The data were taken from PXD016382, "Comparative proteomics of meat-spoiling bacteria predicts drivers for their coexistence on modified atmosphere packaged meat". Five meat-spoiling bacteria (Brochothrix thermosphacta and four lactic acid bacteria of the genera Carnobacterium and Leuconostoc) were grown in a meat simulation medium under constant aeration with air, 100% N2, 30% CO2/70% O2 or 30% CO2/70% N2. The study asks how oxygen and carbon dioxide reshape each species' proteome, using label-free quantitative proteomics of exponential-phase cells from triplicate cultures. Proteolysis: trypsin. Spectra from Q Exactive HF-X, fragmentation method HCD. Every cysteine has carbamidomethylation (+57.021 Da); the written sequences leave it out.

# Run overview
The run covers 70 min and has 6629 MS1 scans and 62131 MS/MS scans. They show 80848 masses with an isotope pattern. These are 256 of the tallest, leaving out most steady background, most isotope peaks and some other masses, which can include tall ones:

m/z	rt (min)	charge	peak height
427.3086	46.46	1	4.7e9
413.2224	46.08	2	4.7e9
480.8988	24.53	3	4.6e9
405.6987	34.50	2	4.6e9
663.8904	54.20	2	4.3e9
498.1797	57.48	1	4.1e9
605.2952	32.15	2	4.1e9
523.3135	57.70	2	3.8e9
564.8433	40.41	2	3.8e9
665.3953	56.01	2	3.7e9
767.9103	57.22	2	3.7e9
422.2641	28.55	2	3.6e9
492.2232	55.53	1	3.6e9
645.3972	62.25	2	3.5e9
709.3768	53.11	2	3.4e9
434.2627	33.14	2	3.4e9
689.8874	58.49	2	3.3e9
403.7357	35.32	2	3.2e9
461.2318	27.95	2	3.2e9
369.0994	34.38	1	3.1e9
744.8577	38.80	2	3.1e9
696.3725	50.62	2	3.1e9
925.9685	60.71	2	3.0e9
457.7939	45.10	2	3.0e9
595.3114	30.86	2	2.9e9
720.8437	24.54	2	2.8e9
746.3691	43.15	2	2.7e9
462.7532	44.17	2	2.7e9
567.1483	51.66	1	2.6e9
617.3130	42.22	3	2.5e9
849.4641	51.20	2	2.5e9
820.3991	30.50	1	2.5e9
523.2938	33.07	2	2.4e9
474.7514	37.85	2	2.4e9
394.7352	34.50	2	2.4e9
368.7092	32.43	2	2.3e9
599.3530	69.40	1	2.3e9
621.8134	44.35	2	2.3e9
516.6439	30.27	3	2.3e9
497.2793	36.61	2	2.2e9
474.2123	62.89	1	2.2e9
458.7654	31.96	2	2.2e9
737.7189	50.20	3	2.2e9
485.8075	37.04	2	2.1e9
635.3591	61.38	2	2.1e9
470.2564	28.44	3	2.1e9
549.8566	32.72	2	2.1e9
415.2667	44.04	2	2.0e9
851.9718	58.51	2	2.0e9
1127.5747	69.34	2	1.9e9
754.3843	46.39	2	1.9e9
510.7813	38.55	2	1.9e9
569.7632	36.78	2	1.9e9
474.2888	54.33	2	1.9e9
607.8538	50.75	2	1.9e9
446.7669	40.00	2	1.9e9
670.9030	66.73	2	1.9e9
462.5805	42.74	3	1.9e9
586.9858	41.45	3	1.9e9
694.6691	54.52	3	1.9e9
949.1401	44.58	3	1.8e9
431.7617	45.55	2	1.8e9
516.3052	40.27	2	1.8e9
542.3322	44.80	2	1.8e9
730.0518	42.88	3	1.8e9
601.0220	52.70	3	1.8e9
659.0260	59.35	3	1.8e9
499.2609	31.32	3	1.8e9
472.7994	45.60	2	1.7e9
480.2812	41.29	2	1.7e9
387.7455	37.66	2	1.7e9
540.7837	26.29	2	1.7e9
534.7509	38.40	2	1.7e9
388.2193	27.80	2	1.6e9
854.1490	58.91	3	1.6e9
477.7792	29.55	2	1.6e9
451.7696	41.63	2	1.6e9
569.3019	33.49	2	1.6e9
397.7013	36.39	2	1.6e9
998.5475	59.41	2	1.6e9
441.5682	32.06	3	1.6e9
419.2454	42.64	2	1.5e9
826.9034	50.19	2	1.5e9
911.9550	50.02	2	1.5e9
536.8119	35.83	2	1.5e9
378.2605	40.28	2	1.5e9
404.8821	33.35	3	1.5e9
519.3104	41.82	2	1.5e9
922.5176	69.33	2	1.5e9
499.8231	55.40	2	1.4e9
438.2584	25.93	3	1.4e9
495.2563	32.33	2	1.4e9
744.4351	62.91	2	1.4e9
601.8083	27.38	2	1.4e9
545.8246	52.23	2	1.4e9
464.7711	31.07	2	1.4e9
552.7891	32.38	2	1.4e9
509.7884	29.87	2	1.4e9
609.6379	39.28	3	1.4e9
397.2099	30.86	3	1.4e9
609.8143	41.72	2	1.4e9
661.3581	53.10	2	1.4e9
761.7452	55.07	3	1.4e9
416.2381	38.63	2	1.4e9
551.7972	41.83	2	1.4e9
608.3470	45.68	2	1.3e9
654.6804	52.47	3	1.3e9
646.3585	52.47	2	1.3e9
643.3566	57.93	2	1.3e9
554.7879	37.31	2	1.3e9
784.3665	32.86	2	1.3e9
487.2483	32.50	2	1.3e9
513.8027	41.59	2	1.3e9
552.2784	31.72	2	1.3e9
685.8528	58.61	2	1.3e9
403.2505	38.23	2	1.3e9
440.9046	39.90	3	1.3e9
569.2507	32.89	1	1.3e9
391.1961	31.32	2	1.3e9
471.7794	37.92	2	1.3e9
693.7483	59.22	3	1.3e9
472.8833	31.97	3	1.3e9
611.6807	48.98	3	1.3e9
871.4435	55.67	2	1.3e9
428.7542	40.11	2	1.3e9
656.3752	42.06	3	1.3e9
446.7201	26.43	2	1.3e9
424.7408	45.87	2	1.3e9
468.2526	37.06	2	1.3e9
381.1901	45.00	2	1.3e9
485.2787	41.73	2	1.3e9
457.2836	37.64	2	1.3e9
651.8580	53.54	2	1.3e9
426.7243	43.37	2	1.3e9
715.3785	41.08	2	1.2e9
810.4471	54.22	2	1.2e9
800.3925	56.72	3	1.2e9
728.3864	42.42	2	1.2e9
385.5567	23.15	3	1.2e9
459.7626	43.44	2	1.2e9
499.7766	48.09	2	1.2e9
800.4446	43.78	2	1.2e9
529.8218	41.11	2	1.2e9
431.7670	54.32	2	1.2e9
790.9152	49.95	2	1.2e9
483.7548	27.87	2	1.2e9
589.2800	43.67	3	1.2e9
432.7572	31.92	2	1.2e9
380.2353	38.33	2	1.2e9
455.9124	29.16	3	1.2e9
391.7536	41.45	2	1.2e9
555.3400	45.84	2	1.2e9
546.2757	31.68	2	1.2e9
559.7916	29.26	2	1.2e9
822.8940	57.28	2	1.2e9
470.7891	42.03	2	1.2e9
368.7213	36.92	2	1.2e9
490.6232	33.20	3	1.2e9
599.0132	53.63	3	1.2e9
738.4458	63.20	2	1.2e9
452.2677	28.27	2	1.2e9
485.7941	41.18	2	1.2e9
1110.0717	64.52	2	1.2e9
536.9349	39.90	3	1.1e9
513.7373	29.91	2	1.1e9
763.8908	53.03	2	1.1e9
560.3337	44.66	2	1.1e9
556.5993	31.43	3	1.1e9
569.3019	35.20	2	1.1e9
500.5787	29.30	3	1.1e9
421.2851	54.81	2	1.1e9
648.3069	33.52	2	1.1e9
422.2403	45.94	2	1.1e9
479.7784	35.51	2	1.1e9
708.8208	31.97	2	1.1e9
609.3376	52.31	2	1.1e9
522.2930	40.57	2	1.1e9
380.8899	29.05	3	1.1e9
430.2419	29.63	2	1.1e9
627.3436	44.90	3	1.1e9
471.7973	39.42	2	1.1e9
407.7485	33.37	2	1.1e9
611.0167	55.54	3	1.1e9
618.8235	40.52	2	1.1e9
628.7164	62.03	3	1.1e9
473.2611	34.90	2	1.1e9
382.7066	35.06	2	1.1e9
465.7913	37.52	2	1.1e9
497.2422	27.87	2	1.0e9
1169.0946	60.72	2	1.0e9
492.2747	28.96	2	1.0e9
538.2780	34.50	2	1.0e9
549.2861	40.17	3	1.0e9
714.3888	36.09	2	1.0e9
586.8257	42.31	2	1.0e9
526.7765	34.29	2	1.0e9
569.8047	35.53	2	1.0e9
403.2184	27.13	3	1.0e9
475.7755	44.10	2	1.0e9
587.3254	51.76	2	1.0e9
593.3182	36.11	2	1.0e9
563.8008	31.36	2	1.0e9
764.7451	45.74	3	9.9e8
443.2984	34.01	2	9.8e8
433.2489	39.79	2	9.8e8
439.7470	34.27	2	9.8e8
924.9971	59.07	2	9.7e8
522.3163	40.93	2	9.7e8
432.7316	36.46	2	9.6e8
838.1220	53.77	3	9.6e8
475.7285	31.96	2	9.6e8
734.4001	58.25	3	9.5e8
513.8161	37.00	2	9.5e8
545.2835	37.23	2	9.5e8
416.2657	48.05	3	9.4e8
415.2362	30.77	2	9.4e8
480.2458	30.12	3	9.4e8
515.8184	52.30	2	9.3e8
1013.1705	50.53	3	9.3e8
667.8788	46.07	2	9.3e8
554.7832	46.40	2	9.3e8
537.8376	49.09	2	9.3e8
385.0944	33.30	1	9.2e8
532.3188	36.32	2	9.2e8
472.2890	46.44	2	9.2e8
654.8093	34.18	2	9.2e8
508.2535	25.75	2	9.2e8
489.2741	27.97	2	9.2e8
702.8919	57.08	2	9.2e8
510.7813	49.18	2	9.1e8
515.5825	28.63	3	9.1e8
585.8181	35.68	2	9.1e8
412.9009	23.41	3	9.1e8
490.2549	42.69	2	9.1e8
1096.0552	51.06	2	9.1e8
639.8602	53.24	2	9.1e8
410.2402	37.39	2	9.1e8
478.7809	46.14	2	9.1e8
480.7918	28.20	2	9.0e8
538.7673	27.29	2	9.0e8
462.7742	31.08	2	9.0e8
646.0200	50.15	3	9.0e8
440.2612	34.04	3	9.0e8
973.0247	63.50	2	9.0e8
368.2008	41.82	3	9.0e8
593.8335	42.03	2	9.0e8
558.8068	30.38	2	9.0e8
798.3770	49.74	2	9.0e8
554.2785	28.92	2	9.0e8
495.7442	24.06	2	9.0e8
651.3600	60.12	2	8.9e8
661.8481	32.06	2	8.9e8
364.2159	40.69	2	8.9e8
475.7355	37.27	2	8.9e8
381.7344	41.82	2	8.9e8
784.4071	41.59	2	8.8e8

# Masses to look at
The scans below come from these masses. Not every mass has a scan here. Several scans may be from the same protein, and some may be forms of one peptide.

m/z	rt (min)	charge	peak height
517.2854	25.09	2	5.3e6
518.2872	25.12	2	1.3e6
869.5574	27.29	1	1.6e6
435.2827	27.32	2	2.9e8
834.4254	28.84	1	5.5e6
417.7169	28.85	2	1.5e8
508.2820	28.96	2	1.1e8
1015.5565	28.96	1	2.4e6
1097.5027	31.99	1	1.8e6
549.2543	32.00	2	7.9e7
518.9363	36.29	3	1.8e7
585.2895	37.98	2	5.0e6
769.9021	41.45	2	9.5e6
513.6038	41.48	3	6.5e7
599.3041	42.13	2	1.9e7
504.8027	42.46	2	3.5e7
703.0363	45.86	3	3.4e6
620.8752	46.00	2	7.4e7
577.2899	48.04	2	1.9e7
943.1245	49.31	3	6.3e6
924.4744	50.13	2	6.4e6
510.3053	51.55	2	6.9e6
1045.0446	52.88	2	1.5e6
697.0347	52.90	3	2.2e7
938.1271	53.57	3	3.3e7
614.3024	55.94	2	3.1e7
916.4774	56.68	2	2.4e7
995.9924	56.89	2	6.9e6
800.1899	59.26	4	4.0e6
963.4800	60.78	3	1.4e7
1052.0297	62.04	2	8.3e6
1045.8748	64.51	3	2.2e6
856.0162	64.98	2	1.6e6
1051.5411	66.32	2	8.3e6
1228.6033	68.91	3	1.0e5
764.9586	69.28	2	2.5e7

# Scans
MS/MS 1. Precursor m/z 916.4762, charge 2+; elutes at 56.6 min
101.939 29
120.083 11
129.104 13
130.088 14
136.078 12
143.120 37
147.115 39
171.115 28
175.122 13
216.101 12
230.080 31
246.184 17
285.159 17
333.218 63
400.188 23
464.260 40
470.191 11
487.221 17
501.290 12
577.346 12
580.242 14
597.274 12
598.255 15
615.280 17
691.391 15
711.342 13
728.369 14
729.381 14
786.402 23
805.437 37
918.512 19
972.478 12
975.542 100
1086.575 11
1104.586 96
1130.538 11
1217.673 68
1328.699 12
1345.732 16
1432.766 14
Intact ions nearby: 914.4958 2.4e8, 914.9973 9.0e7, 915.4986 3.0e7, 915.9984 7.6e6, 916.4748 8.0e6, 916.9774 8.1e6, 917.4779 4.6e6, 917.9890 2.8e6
Ion assignments: 147.115 (y1), 246.184 (y2), 333.218 (y3), 464.260 (y4), 577.346 (y5), 691.391 (y6), 805.437 (y7), 918.512 (y8), 975.542 (y9), 1104.586 (y10), 1217.673 (y11), 1345.732 (y12), 1432.766 (y13), 171.115 (b2), 285.159 (b3), 400.188 (b4), 487.221 (b5), 615.280 (b6), 728.369 (b7), 129.104 (y1-H2O), 130.088 (y1-NH3), 1086.575 (y10-H2O), 1328.699 (y12-NH3), 470.191 (b5-NH3), 597.274 (b6-H2O), 598.255 (b6-NH3), 711.342 (b7-NH3), 143.120 (a2), 216.101 (int(SQ)), 230.080 (int(ND))
Candidates, best first:
  GLNDSQLEGLNNLMSVK - confident
Source protein: Tyrosine-protein phosphatase (RAK27_10995, A0AAW9K7F6)

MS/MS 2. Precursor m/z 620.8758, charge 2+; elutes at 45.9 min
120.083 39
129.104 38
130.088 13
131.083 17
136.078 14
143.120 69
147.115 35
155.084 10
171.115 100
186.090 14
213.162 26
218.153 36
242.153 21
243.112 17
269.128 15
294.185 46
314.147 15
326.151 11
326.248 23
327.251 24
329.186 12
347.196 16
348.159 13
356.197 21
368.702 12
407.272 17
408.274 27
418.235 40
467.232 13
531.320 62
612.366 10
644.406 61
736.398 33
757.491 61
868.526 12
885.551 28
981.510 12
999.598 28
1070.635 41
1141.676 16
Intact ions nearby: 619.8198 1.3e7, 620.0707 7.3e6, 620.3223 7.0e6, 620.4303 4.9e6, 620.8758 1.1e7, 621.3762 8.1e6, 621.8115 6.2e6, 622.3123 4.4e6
Ion assignments: 147.115 (y1), 218.153 (y2), 347.196 (y3), 418.235 (y4), 531.320 (y5), 644.406 (y6), 757.491 (y7), 885.551 (y8), 999.598 (y9), 1070.635 (y10), 1141.676 (y11), 171.115 (b2), 242.153 (b3), 356.197 (b4), 129.104 (y1-H2O), 130.088 (y1-NH3), 329.186 (y3-H2O), 868.526 (y8-NH3), 467.232 (b5-NH3), 143.120 (a2), 612.366 (prec-NH3²⁺), 186.090 (int(AN)), 243.112 (int(NQ))
Candidates, best first:
  VAANQLILAEAK - confident
Source protein: Tyrosine-protein phosphatase (RAK27_10995, A0AAW9K7F6)

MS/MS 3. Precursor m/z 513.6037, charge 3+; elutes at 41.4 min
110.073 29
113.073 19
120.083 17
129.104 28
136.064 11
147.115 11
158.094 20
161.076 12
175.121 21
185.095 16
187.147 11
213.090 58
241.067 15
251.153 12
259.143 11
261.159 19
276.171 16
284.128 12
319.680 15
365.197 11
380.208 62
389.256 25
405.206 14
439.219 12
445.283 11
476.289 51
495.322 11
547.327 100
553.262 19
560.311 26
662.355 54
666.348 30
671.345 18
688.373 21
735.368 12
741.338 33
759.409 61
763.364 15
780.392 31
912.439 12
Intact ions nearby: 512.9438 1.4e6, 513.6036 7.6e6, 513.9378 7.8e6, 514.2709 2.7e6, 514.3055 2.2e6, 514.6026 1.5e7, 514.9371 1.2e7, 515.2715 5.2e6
Ion assignments: 175.121 (y1), 276.171 (y2), 389.256 (y3), 476.289 (y4), 547.327 (y5), 662.355 (y6), 759.409 (y7), 380.208 (y7²⁺), 439.219 (b4), 553.262 (b5), 666.348 (b6), 780.392 (b7), 158.094 (y1-NH3), 259.143 (y2-NH3), 763.364 (b7-NH3), 161.076 (a2), 185.095 (int(PD-CO)), 213.090 (int(PD)), 251.153 (int(LH)), 284.128 (int(PDA)), 365.197 (int(LHN)), 110.073 (immonium H)
Candidates, best first:
  GMLHNLNPDASITR - confident
Source protein: Tyrosine-protein phosphatase (RAK27_10995, A0AAW9K7F6)
Likely co-fragmented peptide: VEHFNNLQDALNK (3+, m/z 514.60): 147.115 (y1), 261.159 (y2), 445.283 (y4), 560.311 (y5), 688.373 (y6), 741.338 (b6)

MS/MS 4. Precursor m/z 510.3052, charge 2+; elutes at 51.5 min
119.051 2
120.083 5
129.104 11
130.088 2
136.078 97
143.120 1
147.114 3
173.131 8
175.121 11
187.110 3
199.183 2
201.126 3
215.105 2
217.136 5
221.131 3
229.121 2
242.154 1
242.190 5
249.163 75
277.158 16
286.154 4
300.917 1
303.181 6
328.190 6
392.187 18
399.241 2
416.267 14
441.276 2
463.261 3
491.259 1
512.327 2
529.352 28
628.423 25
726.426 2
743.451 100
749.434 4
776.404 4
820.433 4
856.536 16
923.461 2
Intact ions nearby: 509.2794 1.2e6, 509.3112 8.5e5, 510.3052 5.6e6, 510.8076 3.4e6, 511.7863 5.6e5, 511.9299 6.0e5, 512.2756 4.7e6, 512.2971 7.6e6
Ion assignments: 175.121 (y1), 303.181 (y2), 416.267 (y3), 529.352 (y4), 628.423 (y5), 743.451 (y6), 856.536 (y7), 277.158 (b2), 392.187 (b3), 491.259 (b4), 286.154 (y2-NH3), 399.241 (y3-NH3), 512.327 (y4-NH3), 726.426 (y6-NH3), 249.163 (a2), 463.261 (a4), 187.110 (int(DV-CO)), 201.126 (int(LD-CO)), 215.105 (int(DV)), 229.121 (int(LD)), 242.154 (int(LQ)), 328.190 (int(LDV)), 441.276 (int(LDVL)), 136.078 (immonium Y)
Candidates, best first:
  YLDVLLQR - confident
Source protein: ABC transporter permease (RAK27_15625, A0AAW9K2I8)

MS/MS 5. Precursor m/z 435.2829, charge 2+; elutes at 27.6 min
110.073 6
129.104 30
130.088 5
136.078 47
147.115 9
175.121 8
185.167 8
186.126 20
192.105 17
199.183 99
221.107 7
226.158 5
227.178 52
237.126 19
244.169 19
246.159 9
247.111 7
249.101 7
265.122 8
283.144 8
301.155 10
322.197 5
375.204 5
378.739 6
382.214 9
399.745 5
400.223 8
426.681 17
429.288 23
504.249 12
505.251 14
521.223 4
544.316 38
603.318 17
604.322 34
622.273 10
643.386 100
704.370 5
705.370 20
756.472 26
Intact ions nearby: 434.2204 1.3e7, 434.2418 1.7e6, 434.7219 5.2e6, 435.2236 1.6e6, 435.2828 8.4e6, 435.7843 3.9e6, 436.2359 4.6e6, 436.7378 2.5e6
Ion assignments: 147.115 (y1), 244.169 (y2), 429.288 (y4), 544.316 (y5), 643.386 (y6), 322.197 (y6²⁺), 756.472 (y7), 378.739 (y7²⁺), 227.178 (b2), 129.104 (y1-H2O), 130.088 (y1-NH3), 226.158 (y2-H2O), 199.183 (a2), 186.126 (int(GK)), 301.155 (int(DGK)), 400.223 (int(VDGK))
Candidates, best first:
  ILVDGKPK - confident
Source protein: Large ribosomal subunit protein bL28 (rpmB, A0AAW9KE25)

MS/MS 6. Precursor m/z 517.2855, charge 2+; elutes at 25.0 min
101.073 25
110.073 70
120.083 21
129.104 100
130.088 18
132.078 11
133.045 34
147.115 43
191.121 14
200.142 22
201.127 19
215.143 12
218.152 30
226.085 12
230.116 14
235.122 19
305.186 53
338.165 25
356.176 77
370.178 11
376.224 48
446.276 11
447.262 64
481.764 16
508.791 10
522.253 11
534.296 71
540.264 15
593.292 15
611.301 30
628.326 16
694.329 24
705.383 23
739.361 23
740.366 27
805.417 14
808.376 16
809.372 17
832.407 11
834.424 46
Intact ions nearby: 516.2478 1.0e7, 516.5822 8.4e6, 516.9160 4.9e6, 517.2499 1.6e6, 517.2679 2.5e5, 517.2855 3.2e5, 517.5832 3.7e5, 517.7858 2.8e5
Ion assignments: 446.276 (y4), 705.383 (y6), 834.424 (y7), 481.764 (y8²⁺), 200.142 (b2), 133.045 (immonium C(cam))
Candidates, best first:
  AKECVITGR - probable
Source protein: Large ribosomal subunit protein bL28 (rpmB, A0AAW9KE25)

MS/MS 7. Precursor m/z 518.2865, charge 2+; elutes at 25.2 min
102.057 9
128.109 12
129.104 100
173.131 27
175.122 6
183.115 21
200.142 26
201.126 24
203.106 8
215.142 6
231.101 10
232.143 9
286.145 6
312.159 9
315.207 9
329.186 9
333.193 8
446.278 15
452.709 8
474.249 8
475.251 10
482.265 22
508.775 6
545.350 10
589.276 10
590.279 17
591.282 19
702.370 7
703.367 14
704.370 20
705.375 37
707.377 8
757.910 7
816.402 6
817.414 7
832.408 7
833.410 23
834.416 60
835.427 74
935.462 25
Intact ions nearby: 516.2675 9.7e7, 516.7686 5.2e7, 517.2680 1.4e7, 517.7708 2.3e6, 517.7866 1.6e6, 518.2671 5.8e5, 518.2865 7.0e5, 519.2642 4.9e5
Ion assignments: 175.122 (y1), 232.143 (y2), 333.193 (y3), 446.278 (y4), 545.350 (y5), 705.375 (y6), 200.142 (b2), 329.186 (b3), 183.115 (b2-NH3), 312.159 (b3-NH3), 508.775 (prec-NH3²⁺), 102.057 (immonium E)
Candidates, best first:
  AKECVITGR via the M+2 peak - confident
Source protein: Large ribosomal subunit protein bL28 (rpmB, A0AAW9KE25)

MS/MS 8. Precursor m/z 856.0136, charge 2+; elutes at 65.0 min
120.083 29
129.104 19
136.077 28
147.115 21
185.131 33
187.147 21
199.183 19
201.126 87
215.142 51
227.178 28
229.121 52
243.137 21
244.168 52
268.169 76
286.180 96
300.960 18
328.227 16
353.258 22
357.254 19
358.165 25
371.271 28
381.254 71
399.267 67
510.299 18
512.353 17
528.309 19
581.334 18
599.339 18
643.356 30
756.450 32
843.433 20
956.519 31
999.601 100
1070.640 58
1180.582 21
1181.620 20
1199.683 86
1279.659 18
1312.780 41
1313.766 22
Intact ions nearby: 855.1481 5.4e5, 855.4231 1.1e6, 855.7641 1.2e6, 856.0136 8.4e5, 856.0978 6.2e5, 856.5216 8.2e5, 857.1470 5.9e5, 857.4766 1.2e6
Ion assignments: 147.115 (y1), 244.168 (y2), 357.254 (y3), 999.601 (y9), 1070.640 (y10), 1199.683 (y11), 1312.780 (y12), 185.131 (b2), 286.180 (b3), 399.267 (b4), 512.353 (b5), 129.104 (y1-H2O), 268.169 (b3-H2O), 381.254 (b4-H2O), 371.271 (a4), 187.147 (int(TL-CO)), 199.183 (int(LI-CO)), 215.142 (int(TL)), 227.178 (int(LI)), 243.137 (int(IE)), 328.227 (int(TLI)), 643.356 (int(PDAVFL)), 120.083 (immonium F)
Candidates, best first:
  LATLIEAPDAVFLLPK - probable
Source protein: ABC transporter permease (RAK27_15625, A0AAW9K2I8)

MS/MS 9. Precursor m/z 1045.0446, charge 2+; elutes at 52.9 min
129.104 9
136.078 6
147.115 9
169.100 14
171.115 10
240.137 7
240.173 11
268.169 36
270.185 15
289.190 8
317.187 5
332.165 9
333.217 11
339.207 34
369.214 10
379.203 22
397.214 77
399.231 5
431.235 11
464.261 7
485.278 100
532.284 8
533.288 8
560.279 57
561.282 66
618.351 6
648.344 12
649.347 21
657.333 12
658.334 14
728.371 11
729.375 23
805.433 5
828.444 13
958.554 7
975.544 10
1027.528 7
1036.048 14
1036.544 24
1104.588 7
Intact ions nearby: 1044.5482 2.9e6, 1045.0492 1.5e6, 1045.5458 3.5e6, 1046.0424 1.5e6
Against scan 1, this peptide measures about 257.14 Da heavier. Recurring here: scan 1's y1, y3, y4, y7, y9 and y10. Shifted by that mass: that scan's b4 to 657.333 (b6 here).
Ion assignments: 147.115 (y1), 333.217 (y3), 464.261 (y4), 805.433 (y7), 975.544 (y9), 1104.588 (y10), 657.333 (b6), 129.104 (y1-H2O), 240.137 (b2-H2O), 1036.048 (prec-H2O²⁺), 1036.544 (prec-NH3²⁺)
Candidates, best first:
  EKGLNDSQLEGLNNLMSVK - probable
Source protein: Tyrosine-protein phosphatase (RAK27_10995, A0AAW9K7F6)

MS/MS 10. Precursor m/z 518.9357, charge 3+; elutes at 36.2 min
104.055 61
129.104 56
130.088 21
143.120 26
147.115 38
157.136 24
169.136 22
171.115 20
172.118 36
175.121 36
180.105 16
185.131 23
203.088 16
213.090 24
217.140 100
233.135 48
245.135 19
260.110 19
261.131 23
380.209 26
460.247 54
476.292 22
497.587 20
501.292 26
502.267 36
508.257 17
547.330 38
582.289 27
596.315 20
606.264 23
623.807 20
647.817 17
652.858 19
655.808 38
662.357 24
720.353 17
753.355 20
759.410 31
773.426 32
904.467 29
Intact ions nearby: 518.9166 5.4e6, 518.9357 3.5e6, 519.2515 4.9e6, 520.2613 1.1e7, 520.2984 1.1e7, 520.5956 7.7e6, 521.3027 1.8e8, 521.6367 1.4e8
Against scan 3, this peptide measures about 16.00 Da heavier. Recurring here: scan 3's y1, y4, y5, y6, y7 and y7²⁺.
Ion assignments: 175.121 (y1), 476.292 (y4), 547.330 (y5), 662.357 (y6), 759.410 (y7), 380.209 (y7²⁺), 104.055 (immonium M)
Candidates, best first:
  GM[+15.9949]LHNLNPDASITR - probable
Source protein: Tyrosine-protein phosphatase (RAK27_10995, A0AAW9K7F6)

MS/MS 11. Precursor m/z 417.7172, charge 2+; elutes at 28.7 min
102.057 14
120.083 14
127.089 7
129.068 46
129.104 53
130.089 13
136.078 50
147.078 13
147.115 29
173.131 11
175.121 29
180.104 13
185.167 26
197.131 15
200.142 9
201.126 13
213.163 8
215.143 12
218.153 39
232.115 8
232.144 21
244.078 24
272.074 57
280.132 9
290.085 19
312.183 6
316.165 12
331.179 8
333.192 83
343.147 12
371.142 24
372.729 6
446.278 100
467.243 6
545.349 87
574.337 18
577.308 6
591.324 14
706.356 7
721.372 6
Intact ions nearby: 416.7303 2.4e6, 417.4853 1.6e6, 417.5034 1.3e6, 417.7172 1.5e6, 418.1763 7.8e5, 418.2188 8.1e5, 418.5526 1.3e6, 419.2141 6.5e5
Ion assignments: 175.121 (y1), 232.144 (y2), 333.192 (y3), 446.278 (y4), 545.349 (y5), 290.085 (b2), 316.165 (y3-NH3), 272.074 (b2-H2O), 371.142 (b3-H2O), 102.057 (a1), 185.167 (int(VI-CO)), 197.131 (int(IT-H2O)), 213.163 (int(VI)), 215.143 (int(IT))
Candidates, best first:
  ECVITGR - confident
Source protein: Large ribosomal subunit protein bL28 (rpmB, A0AAW9KE25)

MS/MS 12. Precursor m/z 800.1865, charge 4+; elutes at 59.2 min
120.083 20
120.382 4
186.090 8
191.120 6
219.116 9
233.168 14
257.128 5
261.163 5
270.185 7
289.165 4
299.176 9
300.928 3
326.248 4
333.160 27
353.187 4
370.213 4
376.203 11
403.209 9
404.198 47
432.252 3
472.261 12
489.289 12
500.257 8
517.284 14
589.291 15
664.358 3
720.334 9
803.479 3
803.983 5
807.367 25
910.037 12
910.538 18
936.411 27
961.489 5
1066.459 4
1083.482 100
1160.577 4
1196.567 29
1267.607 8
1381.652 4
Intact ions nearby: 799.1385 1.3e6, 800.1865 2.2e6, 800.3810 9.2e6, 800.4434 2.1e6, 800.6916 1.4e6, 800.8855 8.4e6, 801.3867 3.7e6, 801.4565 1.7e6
Ion assignments: none
Candidates, best first: no reliable match

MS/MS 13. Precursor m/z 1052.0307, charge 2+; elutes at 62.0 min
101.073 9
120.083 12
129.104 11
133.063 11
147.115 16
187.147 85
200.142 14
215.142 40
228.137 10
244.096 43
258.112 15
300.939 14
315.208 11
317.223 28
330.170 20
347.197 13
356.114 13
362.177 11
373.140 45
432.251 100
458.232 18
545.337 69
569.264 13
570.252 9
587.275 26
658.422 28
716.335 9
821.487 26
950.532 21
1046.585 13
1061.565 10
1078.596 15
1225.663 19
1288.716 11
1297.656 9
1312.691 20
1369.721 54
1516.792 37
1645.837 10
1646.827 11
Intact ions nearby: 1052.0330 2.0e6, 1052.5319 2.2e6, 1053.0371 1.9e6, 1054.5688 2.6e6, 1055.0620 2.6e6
Ion assignments: 147.115 (y1), 317.223 (y3), 432.251 (y4), 545.337 (y5), 658.422 (y6), 821.487 (y7), 950.532 (y8), 1078.596 (y9), 1225.663 (y10), 1312.691 (y11), 1369.721 (y12), 1516.792 (y13), 1645.837 (y14), 215.142 (b2), 330.170 (b3), 458.232 (b4), 587.275 (b5), 129.104 (y1-H2O), 1061.565 (y9-NH3), 569.264 (b5-H2O), 570.252 (b5-NH3), 716.335 (b6-H2O), 187.147 (a2), 244.096 (int(DQ)), 258.112 (int(QE)), 373.140 (int(DQE)), 101.073 (immonium Q), 120.083 (immonium F), 1646.827 (y14 iso1)
Candidates, best first:
  TIDQEFGSFQEYILN[+0.9840]GLK - confident
Source protein: Tyrosine-protein phosphatase (RAK27_10995, A0AAW9K7F6)

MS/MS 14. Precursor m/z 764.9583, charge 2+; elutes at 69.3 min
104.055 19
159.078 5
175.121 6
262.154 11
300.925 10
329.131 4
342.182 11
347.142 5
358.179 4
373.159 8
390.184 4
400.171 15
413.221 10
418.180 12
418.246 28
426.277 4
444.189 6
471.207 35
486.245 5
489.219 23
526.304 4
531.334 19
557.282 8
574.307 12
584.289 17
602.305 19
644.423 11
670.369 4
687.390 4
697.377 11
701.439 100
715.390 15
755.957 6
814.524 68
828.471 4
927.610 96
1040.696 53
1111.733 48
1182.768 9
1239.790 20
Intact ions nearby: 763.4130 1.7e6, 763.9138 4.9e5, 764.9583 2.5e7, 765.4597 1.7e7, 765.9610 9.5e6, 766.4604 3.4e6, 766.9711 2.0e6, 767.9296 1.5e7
Ion assignments: 175.121 (y1), 262.154 (y2), 418.246 (y4), 531.334 (y5), 701.439 (y7), 814.524 (y8), 927.610 (y9), 1040.696 (y10), 1111.733 (y11), 1182.768 (y12), 1239.790 (y13), 159.078 (b2), 347.142 (b4), 418.180 (b5), 489.219 (b6), 602.305 (b7), 715.390 (b8), 828.471 (b9), 329.131 (b4-H2O), 400.171 (b5-H2O), 471.207 (b6-H2O), 584.289 (b7-H2O), 697.377 (b8-H2O), 390.184 (a5), 574.307 (a7), 687.390 (a8), 755.957 (prec-H2O²⁺), 104.055 (immonium M)
Candidates, best first:
  TGMGAAILLGILGVSR - confident
Source protein: Tyrosine-protein phosphatase (RAK27_10995, A0AAW9K7F6)

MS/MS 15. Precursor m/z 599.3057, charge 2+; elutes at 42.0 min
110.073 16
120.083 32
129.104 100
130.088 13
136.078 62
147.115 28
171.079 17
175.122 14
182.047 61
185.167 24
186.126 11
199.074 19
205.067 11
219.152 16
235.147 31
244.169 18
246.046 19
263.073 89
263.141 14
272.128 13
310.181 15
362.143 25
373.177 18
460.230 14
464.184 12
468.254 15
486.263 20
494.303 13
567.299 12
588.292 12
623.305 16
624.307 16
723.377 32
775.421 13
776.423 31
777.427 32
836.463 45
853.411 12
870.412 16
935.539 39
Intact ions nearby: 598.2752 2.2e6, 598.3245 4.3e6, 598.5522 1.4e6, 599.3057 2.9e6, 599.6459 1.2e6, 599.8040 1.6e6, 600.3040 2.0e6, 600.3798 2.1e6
Ion assignments: 147.115 (y1), 494.303 (y4), 723.377 (y6), 836.463 (y7), 935.539 (y8), 263.073 (b2), 362.143 (b3), 129.104 (y1-H2O), 130.088 (y1-NH3), 199.074 (b2-CH4SO), 567.299 (prec-CH4SO²⁺), 464.184 (int(NDYA)), 136.078 (immonium Y)
Candidates, best first:
  DM[+15.9949]VINDYAIK - confident
Source protein: Tyrosine-protein phosphatase (RAK27_10995, A0AAW9K7F6)

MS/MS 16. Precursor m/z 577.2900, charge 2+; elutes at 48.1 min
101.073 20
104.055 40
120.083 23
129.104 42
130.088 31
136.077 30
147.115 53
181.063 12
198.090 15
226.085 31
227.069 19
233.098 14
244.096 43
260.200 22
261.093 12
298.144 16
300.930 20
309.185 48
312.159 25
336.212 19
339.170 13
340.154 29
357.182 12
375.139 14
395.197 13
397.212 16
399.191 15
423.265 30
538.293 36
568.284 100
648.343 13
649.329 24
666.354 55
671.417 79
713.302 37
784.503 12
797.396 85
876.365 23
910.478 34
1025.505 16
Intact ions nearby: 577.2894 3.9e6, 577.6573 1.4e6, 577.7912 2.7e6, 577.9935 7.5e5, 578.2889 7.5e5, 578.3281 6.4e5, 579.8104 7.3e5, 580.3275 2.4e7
Ion assignments: 147.115 (y1), 260.200 (y2), 423.265 (y3), 538.293 (y4), 666.354 (y5), 797.396 (y6), 910.478 (y7), 1025.505 (y8), 244.096 (b2), 357.182 (b3), 129.104 (y1-H2O), 130.088 (y1-NH3), 648.343 (y5-H2O), 649.329 (y5-NH3), 226.085 (b2-H2O), 227.069 (b2-NH3), 339.170 (b3-H2O), 340.154 (b3-NH3), 713.302 (b6-H2O), 876.365 (b7-H2O), 101.073 (a1), 568.284 (prec-H2O²⁺), 375.139 (int(MQD)), 104.055 (immonium M), 136.077 (immonium Y)
Candidates, best first:
  QDIMQDYLK - confident
Source protein: Tyrosine-protein phosphatase (RAK27_10995, A0AAW9K7F6)

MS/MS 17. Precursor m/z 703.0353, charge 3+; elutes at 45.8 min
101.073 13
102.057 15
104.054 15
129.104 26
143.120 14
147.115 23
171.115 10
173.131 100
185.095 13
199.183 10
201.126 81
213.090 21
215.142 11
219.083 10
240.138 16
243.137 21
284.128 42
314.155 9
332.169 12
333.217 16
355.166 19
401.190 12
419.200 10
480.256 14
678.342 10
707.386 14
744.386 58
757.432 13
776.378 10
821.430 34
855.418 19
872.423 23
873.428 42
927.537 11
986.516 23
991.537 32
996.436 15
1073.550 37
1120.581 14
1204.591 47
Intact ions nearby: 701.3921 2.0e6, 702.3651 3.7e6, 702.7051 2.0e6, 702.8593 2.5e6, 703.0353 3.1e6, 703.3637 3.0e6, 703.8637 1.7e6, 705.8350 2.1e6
Ion assignments: 147.115 (y1), 333.217 (y3), 480.256 (y4), 707.386 (y6), 821.430 (y7), 991.537 (y9), 1120.581 (y10), 872.423 (b8), 129.104 (y1-H2O), 757.432 (y7-CH4SO), 927.537 (y9-CH4SO), 240.138 (b2-H2O), 102.057 (a1), 101.073 (immonium Q), 104.054 (immonium M), 873.428 (b8 iso1)
Candidates, best first:
  EKGLNDSQLEGLNNLM[+15.9949]SVK via the M+2 peak - probable
Source protein: Tyrosine-protein phosphatase (RAK27_10995, A0AAW9K7F6)

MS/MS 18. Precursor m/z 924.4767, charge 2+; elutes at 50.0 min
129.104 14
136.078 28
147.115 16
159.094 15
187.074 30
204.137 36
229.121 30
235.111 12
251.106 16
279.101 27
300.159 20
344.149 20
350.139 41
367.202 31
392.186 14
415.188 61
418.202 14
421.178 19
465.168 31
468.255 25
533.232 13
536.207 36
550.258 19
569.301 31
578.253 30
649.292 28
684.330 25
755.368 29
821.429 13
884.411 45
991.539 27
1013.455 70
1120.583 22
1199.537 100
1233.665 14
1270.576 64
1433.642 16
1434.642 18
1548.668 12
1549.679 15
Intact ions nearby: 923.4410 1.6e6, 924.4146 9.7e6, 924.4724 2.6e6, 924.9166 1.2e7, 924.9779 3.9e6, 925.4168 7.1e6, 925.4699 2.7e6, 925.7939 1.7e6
Against scan 1, the neutral mass is about 16.00 Da heavier. The peaks in common include scan 1's y1. Shifted by that mass: that scan's y7 to 821.429, y9 to 991.539, y10 to 1120.583, y11 to 1233.665.
Ion assignments: 147.115 (y1), 821.429 (y7), 991.539 (y9), 1120.583 (y10), 1233.665 (y11), 129.104 (y1-H2O)
Candidates, best first:
  GLNDSQLEGLNNLM[+15.9949]SVK - probable
Source protein: Tyrosine-protein phosphatase (RAK27_10995, A0AAW9K7F6)
Likely co-fragmented peptide: ADIDYAWEEADTTYGK (2+, m/z 924.42): 187.074 (b2), 204.137 (y2), 300.159 (b3), 367.202 (y3), 415.188 (b4), 468.255 (y4), 569.301 (y5), 578.253 (b5), 649.292 (b6), 684.330 (y6), 755.368 (y7), 884.411 (y8), 1013.455 (y9), 1199.537 (y10), 1270.576 (y11), 1433.642 (y12), 1548.668 (y13)

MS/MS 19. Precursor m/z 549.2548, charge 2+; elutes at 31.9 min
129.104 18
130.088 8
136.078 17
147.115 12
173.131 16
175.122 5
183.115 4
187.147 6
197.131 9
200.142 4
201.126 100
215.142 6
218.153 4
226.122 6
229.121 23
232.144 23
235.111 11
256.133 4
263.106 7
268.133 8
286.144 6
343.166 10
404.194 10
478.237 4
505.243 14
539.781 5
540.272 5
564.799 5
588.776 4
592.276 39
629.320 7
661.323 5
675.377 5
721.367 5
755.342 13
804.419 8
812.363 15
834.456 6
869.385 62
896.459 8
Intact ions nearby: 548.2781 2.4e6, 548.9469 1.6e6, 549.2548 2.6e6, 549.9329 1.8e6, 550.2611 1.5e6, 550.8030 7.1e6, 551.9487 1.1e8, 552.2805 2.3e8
Ion assignments: 175.122 (y1), 232.144 (y2), 404.194 (y4), 505.243 (y5), 592.276 (y6), 755.342 (y7), 812.363 (y8), 869.385 (y9), 229.121 (b2), 286.144 (b3), 343.166 (b4), 268.133 (b3-H2O), 201.126 (a2), 136.078 (immonium Y)
Candidates, best first:
  DLGGYSTGDGR - confident
Source protein: Tyrosine-protein phosphatase (RAK27_10995, A0AAW9K7F6)

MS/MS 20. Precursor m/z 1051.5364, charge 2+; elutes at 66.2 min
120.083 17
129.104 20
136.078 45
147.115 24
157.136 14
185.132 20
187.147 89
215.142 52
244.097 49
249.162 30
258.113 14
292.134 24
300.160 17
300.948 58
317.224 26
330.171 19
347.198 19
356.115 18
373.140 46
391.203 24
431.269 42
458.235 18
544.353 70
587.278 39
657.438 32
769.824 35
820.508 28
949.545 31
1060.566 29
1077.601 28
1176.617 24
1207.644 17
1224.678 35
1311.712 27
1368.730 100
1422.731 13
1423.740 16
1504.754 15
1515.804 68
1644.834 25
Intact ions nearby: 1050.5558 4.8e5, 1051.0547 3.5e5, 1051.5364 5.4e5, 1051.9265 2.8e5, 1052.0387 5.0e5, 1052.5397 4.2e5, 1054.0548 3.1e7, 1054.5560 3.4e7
Relative to scan 13, this peptide measures about 0.99 Da lighter. Recurring here: that scan's b2, b3, b4, b5, y1 and y3. Moved by the same mass: scan 13's y4 to 431.269, y5 to 544.353, y6 to 657.438, y7 to 820.508, y8 to 949.545.
Ion assignments: 147.115 (y1), 317.224 (y3), 431.269 (y4), 544.353 (y5), 657.438 (y6), 820.508 (y7), 949.545 (y8), 1077.601 (y9), 1224.678 (y10), 1311.712 (y11), 1368.730 (y12), 1515.804 (y13), 1644.834 (y14), 215.142 (b2), 330.171 (b3), 458.235 (b4), 587.278 (b5), 129.104 (y1-H2O), 1207.644 (y10-NH3), 187.147 (a2), 244.097 (int(DQ)), 258.113 (int(QE)), 292.134 (int(FGS)), 373.140 (int(DQE)), 120.083 (immonium F), 136.078 (immonium Y)
Candidates, best first:
  TIDQEFGSFQEYILNGLK - confident
Source protein: Tyrosine-protein phosphatase (RAK27_10995, A0AAW9K7F6)

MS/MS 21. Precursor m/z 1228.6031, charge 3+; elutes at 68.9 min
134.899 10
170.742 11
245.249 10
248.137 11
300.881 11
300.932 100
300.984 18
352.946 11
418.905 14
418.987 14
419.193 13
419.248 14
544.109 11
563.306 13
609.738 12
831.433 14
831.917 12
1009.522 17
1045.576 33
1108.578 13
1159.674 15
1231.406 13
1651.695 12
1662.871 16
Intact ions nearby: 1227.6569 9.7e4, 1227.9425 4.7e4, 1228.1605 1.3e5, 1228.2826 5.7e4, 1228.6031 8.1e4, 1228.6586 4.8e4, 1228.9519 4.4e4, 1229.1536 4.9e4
Ion assignments: none
Candidates, best first: no confident match

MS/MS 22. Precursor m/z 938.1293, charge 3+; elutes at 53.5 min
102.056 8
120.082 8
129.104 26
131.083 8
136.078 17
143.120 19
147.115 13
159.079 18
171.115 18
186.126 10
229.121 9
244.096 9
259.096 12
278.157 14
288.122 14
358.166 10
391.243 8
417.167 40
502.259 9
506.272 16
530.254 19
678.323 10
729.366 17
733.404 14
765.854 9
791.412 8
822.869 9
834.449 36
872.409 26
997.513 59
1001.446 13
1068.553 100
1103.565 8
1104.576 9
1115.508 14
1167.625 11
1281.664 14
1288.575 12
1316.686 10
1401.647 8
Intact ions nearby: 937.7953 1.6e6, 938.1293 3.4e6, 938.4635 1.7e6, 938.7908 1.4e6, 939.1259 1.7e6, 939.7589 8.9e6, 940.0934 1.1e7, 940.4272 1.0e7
Ion assignments: 147.115 (y1), 278.157 (y2), 391.243 (y3), 506.272 (y4), 733.404 (y6), 834.449 (y7), 997.513 (y8), 1068.553 (y9), 1167.625 (y10), 1281.664 (y11), 159.079 (b2), 288.122 (b3), 417.167 (b4), 530.254 (b5), 1288.575 (b12), 1401.647 (b13), 765.854 (b14²⁺), 822.869 (b15²⁺), 872.409 (b16²⁺), 129.104 (y1-H2O), 131.083 (a2), 502.259 (a5), 143.120 (int(VA-CO)), 171.115 (int(VA)), 229.121 (int(ID)), 244.096 (int(EN)), 259.096 (int(EE)), 102.056 (immonium E), 136.078 (immonium Y)
Candidates, best first:
  SAEEISEKPDDSLENVAYTNIDIMK via the M+1 peak - confident
Source protein: Tyrosine-protein phosphatase (RAK27_10995, A0AAW9K7F6)

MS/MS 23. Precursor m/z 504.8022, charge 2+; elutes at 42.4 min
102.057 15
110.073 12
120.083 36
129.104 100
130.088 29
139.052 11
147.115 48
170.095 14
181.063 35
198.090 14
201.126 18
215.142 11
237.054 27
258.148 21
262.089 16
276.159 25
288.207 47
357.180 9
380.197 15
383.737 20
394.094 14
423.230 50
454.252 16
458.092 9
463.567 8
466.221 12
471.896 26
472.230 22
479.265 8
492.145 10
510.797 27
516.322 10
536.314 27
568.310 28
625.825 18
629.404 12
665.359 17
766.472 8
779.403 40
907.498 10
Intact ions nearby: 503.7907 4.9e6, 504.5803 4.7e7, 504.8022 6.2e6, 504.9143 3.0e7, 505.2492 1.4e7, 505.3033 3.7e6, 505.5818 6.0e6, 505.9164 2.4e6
Ion assignments: 288.207 (y2), 516.322 (y4), 629.404 (y5), 766.472 (y6), 383.737 (y6²⁺), 380.197 (b3), 215.142 (a2), 102.057 (immonium E), 110.073 (immonium H)
Candidates, best first:
  LEHIIDLR - confident
Source protein: Tyrosine-protein phosphatase (RAK27_10995, A0AAW9K7F6)
Likely co-fragmented peptide: NM[+15.9949]DDLKNELFEK (3+, m/z 504.58): 147.115 (y1), 262.089 (b2), 276.159 (y2), 423.230 (y3), 492.145 (b4), 536.314 (y4), 665.359 (y5), 779.403 (y6), 907.498 (y7)

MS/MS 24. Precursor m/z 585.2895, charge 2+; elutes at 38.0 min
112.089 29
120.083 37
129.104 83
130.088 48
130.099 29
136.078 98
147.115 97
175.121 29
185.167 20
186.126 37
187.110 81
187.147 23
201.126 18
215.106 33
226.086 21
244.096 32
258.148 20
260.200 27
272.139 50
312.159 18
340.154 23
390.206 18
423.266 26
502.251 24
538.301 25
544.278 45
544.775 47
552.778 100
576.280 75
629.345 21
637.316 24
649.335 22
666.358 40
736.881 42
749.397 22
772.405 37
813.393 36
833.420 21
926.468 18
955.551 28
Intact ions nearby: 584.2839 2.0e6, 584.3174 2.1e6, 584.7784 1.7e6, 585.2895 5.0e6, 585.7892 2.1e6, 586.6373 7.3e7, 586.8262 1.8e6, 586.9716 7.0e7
Compared with scan 16, the neutral mass is about 16.00 Da heavier. The peaks in common include that scan's b2, y1, y2, y3 and y5. Moved by the same mass: that scan's y6 to 813.393.
Ion assignments: 147.115 (y1), 260.200 (y2), 423.266 (y3), 666.358 (y5), 813.393 (y6), 244.096 (b2), 129.104 (y1-H2O), 130.088 (y1-NH3), 749.397 (y6-CH4SO), 226.086 (b2-H2O), 340.154 (b3-NH3), 576.280 (prec-H2O²⁺), 136.078 (immonium Y)
Candidates, best first:
  QDIM[+15.9949]QDYLK - confident
Source protein: Tyrosine-protein phosphatase (RAK27_10995, A0AAW9K7F6)

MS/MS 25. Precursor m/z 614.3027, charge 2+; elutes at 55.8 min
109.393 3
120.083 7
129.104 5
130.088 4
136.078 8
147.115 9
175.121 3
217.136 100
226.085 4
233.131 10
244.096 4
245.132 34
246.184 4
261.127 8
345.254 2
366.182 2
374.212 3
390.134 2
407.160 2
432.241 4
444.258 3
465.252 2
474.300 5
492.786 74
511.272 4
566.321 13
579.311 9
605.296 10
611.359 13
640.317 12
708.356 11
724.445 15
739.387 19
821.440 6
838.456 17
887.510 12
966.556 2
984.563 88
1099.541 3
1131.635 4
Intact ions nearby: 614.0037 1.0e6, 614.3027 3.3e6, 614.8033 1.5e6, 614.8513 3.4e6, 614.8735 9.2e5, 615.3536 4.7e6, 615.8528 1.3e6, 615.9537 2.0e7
Ion assignments: 175.121 (y1), 432.241 (y3), 579.311 (y4), 708.356 (y5), 821.440 (y6), 1099.541 (y8), 244.096 (b2), 407.160 (b3), 226.085 (b2-H2O), 390.134 (b3-NH3), 605.296 (prec-H2O²⁺), 120.083 (immonium F), 136.078 (immonium Y)
Candidates, best first:
  QDYLEFAWR - probable
Source protein: Tyrosine-protein phosphatase (RAK27_10995, A0AAW9K7F6)

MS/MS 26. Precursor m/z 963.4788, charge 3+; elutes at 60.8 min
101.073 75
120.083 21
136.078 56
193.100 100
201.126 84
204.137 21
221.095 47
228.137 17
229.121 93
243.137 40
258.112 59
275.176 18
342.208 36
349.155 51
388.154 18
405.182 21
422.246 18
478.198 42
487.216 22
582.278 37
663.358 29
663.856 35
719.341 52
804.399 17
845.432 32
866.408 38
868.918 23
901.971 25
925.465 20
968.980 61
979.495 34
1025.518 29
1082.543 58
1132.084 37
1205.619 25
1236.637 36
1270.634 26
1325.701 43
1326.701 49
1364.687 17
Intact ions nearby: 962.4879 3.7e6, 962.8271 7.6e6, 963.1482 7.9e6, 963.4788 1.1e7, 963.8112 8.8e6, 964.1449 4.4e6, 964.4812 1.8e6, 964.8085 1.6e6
Ion assignments: 204.137 (y2), 275.176 (y3), 422.246 (y4), 582.278 (y5), 719.341 (y6), 866.408 (y7), 979.495 (y8), 1236.637 (y11), 1364.687 (y12), 804.399 (y14²⁺), 868.918 (y15²⁺), 925.465 (y16²⁺), 968.980 (y17²⁺), 1025.518 (y18²⁺), 1082.543 (y19²⁺), 1132.084 (y20²⁺), 1205.619 (y21²⁺), 221.095 (b2), 349.155 (b3), 478.198 (b4), 193.100 (a2), 201.126 (int(LS)), 228.137 (int(NL)), 243.137 (int(IE)), 258.112 (int(QE)), 405.182 (int(QEF)), 101.073 (immonium Q), 120.083 (immonium F), 136.078 (immonium Y)
Candidates, best first:
  GYQEFVNLSIENEQGSILFHCFAGK via the M+1 peak - confident
Source protein: Tyrosine-protein phosphatase (RAK27_10995, A0AAW9K7F6)

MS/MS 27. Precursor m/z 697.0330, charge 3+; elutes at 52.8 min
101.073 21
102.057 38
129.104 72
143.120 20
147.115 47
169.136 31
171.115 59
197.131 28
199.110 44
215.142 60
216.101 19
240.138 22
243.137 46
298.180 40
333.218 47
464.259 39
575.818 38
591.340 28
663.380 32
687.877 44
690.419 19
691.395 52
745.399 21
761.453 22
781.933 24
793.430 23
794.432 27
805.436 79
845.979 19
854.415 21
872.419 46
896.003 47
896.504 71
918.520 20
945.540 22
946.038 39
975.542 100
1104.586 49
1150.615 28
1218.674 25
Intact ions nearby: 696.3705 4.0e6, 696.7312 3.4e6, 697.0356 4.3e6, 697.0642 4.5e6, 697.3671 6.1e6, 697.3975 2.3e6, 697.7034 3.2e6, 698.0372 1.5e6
Same neutral mass as scan 9, in a different charge state and at about the same time. Shared peaks include that scan's y1, y3, y4, y7, y9 and y10.
Ion assignments: 147.115 (y1), 333.218 (y3), 464.259 (y4), 691.395 (y6), 805.436 (y7), 918.520 (y8), 975.542 (y9), 1104.586 (y10), 872.419 (b8), 129.104 (y1-H2O), 240.138 (b2-H2O), 854.415 (b8-H2O), 102.057 (a1), 101.073 (immonium Q)
Candidates, best first:
  EKGLNDSQLEGLNNLMSVK - probable
Source protein: Tyrosine-protein phosphatase (RAK27_10995, A0AAW9K7F6)

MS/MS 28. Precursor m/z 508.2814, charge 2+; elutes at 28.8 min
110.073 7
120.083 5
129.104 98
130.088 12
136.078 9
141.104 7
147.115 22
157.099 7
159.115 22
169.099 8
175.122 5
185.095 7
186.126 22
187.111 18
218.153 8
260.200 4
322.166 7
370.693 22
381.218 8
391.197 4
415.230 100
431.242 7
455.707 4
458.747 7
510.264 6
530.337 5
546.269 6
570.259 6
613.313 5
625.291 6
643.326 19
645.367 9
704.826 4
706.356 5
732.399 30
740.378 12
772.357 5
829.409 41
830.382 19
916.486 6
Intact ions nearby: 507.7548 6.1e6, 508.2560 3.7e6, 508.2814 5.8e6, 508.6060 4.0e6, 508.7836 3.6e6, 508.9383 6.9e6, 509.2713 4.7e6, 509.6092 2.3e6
Ion assignments: 147.115 (y1), 260.200 (y2), 530.337 (y5), 645.367 (y6), 732.399 (y7), 415.230 (y8²⁺), 916.486 (y9), 458.747 (y9²⁺), 187.111 (b2), 129.104 (y1-H2O), 130.088 (y1-NH3), 169.099 (b2-H2O), 159.115 (a2), 157.099 (int(SP-CO)), 185.095 (int(SP)), 570.259 (int(PSDQAA))
Candidates, best first:
  VSPSDQAALK - confident
Source protein: Tyrosine-protein phosphatase (RAK27_10995, A0AAW9K7F6)

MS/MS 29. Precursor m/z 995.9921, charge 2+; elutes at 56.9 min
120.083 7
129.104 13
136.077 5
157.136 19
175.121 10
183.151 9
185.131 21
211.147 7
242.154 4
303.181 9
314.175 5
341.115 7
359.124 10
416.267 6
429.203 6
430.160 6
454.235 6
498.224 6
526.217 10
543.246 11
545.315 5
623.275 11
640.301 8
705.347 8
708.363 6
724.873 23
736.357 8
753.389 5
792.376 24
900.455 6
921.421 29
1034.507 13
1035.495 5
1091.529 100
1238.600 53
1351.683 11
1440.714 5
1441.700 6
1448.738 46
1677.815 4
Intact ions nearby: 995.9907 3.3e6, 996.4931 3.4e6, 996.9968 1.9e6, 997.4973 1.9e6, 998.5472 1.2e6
Ion assignments: 175.121 (y1), 303.181 (y2), 416.267 (y3), 545.315 (y4), 705.347 (y5), 792.376 (y6), 921.421 (y7), 1034.507 (y8), 1091.529 (y9), 1238.600 (y10), 1351.683 (y11), 1448.738 (y12), 724.873 (y12²⁺), 1677.815 (y14), 185.131 (b2), 314.175 (b3), 429.203 (b4), 543.246 (b5), 640.301 (b6), 753.389 (b7), 900.455 (b8), 526.217 (b5-NH3), 623.275 (b6-NH3), 736.357 (b7-NH3), 157.136 (a2), 183.151 (int(PL-CO)), 211.147 (int(PL)), 242.154 (int(IQ)), 341.115 (int(EDN-H2O)), 359.124 (int(EDN)), 120.083 (immonium F)
Candidates, best first:
  AIEDNPLFGLESCEIQR - confident
Source protein: Probable nicotinate-nucleotide adenylyltransferase (nadD, A0AAW9K2W1)

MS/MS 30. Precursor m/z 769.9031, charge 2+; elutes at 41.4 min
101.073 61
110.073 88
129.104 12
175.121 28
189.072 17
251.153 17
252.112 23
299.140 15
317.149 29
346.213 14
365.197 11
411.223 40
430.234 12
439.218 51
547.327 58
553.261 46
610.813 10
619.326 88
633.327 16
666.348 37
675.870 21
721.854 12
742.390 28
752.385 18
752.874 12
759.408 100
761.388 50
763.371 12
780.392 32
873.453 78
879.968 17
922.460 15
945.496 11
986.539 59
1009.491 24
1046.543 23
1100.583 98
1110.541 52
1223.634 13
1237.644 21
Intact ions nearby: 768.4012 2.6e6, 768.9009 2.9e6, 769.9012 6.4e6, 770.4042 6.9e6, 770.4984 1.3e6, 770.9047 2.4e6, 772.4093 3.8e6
Same neutral mass as scan 3, in a different charge state and at about the same time. Shared peaks include scan 3's b4, b5, b6, b7, y1, y5 and y7.
Ion assignments: 175.121 (y1), 547.327 (y5), 759.408 (y7), 873.453 (y8), 986.539 (y9), 1100.583 (y10), 1237.644 (y11), 619.326 (y11²⁺), 675.870 (y12²⁺), 189.072 (b2), 439.218 (b4), 553.261 (b5), 666.348 (b6), 780.392 (b7), 610.813 (y11-NH3²⁺), 763.371 (b7-NH3), 411.223 (a4), 761.388 (prec-NH3²⁺), 251.153 (int(LH)), 252.112 (int(HN)), 365.197 (int(LHN)), 110.073 (immonium H)
Candidates, best first:
  GMLHNLNPDASITR - confident
Source protein: Tyrosine-protein phosphatase (RAK27_10995, A0AAW9K7F6)

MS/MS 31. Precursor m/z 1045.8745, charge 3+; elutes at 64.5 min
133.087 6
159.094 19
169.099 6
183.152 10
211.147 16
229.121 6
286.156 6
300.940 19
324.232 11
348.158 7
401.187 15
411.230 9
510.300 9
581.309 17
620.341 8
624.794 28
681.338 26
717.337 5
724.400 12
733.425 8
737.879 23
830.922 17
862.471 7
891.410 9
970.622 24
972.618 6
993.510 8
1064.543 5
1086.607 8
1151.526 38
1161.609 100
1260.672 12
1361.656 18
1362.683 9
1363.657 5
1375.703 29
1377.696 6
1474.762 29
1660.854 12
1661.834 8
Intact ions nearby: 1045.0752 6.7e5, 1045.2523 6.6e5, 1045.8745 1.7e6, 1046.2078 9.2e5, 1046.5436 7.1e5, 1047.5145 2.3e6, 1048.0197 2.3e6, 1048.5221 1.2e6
Ion assignments: 620.341 (y6), 733.425 (y7), 862.471 (y8), 993.510 (y9), 1064.543 (y10), 1161.609 (y11), 581.309 (y11²⁺), 1260.672 (y12), 1375.703 (y13), 1474.762 (y14), 1660.854 (y15), 717.337 (b6), 891.410 (b8), 1151.526 (b10), 624.794 (b11²⁺), 1361.656 (b12), 681.338 (b12²⁺), 737.879 (b13²⁺), 830.922 (b14²⁺), 169.099 (int(PA)), 183.152 (int(PL-CO)), 211.147 (int(PL)), 286.156 (int(WV)), 324.232 (int(PLI)), 348.158 (int(SPY)), 401.187 (int(WVD)), 411.230 (int(VDVP)), 159.094 (immonium W)
Candidates, best first:
  RPNYADSSPYPLIWVDVPAMEISSTGLR via the M+1 peak - confident
Source protein: Probable nicotinate-nucleotide adenylyltransferase (nadD, A0AAW9K2W1)

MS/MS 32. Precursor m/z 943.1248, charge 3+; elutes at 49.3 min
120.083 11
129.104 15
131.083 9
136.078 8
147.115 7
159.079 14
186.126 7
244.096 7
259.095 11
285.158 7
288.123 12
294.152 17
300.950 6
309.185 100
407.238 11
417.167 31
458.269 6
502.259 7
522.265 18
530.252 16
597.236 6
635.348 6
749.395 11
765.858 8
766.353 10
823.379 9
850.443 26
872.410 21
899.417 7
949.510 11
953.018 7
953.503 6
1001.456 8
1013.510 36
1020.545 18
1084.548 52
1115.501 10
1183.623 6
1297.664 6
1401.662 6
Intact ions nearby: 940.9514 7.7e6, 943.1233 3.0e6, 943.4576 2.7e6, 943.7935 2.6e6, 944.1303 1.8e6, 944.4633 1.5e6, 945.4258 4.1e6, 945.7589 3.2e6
Ion assignments: 147.115 (y1), 294.152 (y2), 407.238 (y3), 522.265 (y4), 635.348 (y5), 749.395 (y6), 850.443 (y7), 1013.510 (y8), 1084.548 (y9), 1183.623 (y10), 1297.664 (y11), 159.079 (b2), 288.123 (b3), 417.167 (b4), 530.252 (b5), 1401.662 (b13), 765.858 (b14²⁺), 872.410 (b16²⁺), 129.104 (y1-H2O), 458.269 (y4-CH4SO), 949.510 (y8-CH4SO), 1020.545 (y9-CH4SO), 899.417 (b17-NH3²⁺), 131.083 (a2), 502.259 (a5), 244.096 (int(EN)), 259.095 (int(EE)), 285.158 (int(NVA)), 136.078 (immonium Y), 766.353 (b14²⁺ iso1)
Candidates, best first:
  SAEEISEKPDDSLENVAYTNIDIM[+15.9949]K - confident
Source protein: Tyrosine-protein phosphatase (RAK27_10995, A0AAW9K7F6)

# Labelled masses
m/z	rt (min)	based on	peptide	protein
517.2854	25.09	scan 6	AKECVITGR	rpmB
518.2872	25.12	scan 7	AKECVITGR via the M+2 peak	rpmB
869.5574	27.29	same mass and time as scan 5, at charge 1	ILVDGKPK	rpmB
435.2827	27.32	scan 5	ILVDGKPK	rpmB
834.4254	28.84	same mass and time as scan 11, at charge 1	ECVITGR	rpmB
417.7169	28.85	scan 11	ECVITGR	rpmB
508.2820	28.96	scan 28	VSPSDQAALK	Tyrosine-protein phosphatase (A0AAW9K7F6)
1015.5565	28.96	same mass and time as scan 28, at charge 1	VSPSDQAALK	Tyrosine-protein phosphatase (A0AAW9K7F6)
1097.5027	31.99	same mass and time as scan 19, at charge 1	DLGGYSTGDGR	Tyrosine-protein phosphatase (A0AAW9K7F6)
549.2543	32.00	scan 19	DLGGYSTGDGR	Tyrosine-protein phosphatase (A0AAW9K7F6)
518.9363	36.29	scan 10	GM[+15.9949]LHNLNPDASITR	Tyrosine-protein phosphatase (A0AAW9K7F6)
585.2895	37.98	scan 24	QDIM[+15.9949]QDYLK	Tyrosine-protein phosphatase (A0AAW9K7F6)
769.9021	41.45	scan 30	GMLHNLNPDASITR	Tyrosine-protein phosphatase (A0AAW9K7F6)
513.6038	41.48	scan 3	GMLHNLNPDASITR	Tyrosine-protein phosphatase (A0AAW9K7F6)
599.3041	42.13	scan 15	DM[+15.9949]VINDYAIK	Tyrosine-protein phosphatase (A0AAW9K7F6)
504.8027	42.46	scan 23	LEHIIDLR	Tyrosine-protein phosphatase (A0AAW9K7F6)
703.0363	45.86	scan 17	EKGLNDSQLEGLNNLM[+15.9949]SVK via the M+2 peak	Tyrosine-protein phosphatase (A0AAW9K7F6)
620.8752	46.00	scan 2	VAANQLILAEAK	Tyrosine-protein phosphatase (A0AAW9K7F6)
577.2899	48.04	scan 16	QDIMQDYLK	Tyrosine-protein phosphatase (A0AAW9K7F6)
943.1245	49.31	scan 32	SAEEISEKPDDSLENVAYTNIDIM[+15.9949]K	Tyrosine-protein phosphatase (A0AAW9K7F6)
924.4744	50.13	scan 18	GLNDSQLEGLNNLM[+15.9949]SVK	Tyrosine-protein phosphatase (A0AAW9K7F6)
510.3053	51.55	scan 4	YLDVLLQR	ABC transporter permease (A0AAW9K2I8)
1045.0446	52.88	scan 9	EKGLNDSQLEGLNNLMSVK	Tyrosine-protein phosphatase (A0AAW9K7F6)
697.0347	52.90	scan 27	EKGLNDSQLEGLNNLMSVK	Tyrosine-protein phosphatase (A0AAW9K7F6)
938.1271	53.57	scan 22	SAEEISEKPDDSLENVAYTNIDIMK via the M+1 peak	Tyrosine-protein phosphatase (A0AAW9K7F6)
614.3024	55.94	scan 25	QDYLEFAWR	Tyrosine-protein phosphatase (A0AAW9K7F6)
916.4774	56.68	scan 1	GLNDSQLEGLNNLMSVK	Tyrosine-protein phosphatase (A0AAW9K7F6)
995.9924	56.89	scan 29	AIEDNPLFGLESCEIQR	nadD
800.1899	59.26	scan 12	unlabelled	-
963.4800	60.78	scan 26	GYQEFVNLSIENEQGSILFHCFAGK via the M+1 peak	Tyrosine-protein phosphatase (A0AAW9K7F6)
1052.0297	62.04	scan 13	TIDQEFGSFQEYILN[+0.9840]GLK	Tyrosine-protein phosphatase (A0AAW9K7F6)
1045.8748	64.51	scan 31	RPNYADSSPYPLIWVDVPAMEISSTGLR via the M+1 peak	nadD
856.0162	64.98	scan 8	LATLIEAPDAVFLLPK	ABC transporter permease (A0AAW9K2I8)
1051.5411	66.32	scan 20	TIDQEFGSFQEYILNGLK	Tyrosine-protein phosphatase (A0AAW9K7F6)
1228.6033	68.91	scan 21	unlabelled	-
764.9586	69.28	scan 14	TGMGAAILLGILGVSR	Tyrosine-protein phosphatase (A0AAW9K7F6)

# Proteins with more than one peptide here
- Scans 1, 2, 3, 9, 10, 13, 14, 15, 16, 17, 18, 19, 20, 22, 23, 24, 25, 26, 27, 28, 30 and 32: 14 peptides of Tyrosine-protein phosphatase (RAK27_10995, A0AAW9K7F6). These scans cover residues 12-22, 52-84, 95-108, 115-149, 152-176 and 182-249 of its 254 residues.
- Scans 4 and 8: 2 peptides of ABC transporter permease (RAK27_15625, A0AAW9K2I8). These scans cover residues 76-91 and 254-261 of its 410 residues.
- Scans 5, 6, 7 and 11: 3 peptides of Large ribosomal subunit protein bL28 (rpmB, A0AAW9KE25). These scans cover residues 2-10 and 38-45 of its 62 residues.
- Scans 29 and 31: 2 peptides of Probable nicotinate-nucleotide adenylyltransferase (nadD, A0AAW9K2W1). These scans cover residues 83-99 and 153-180 of its 210 residues.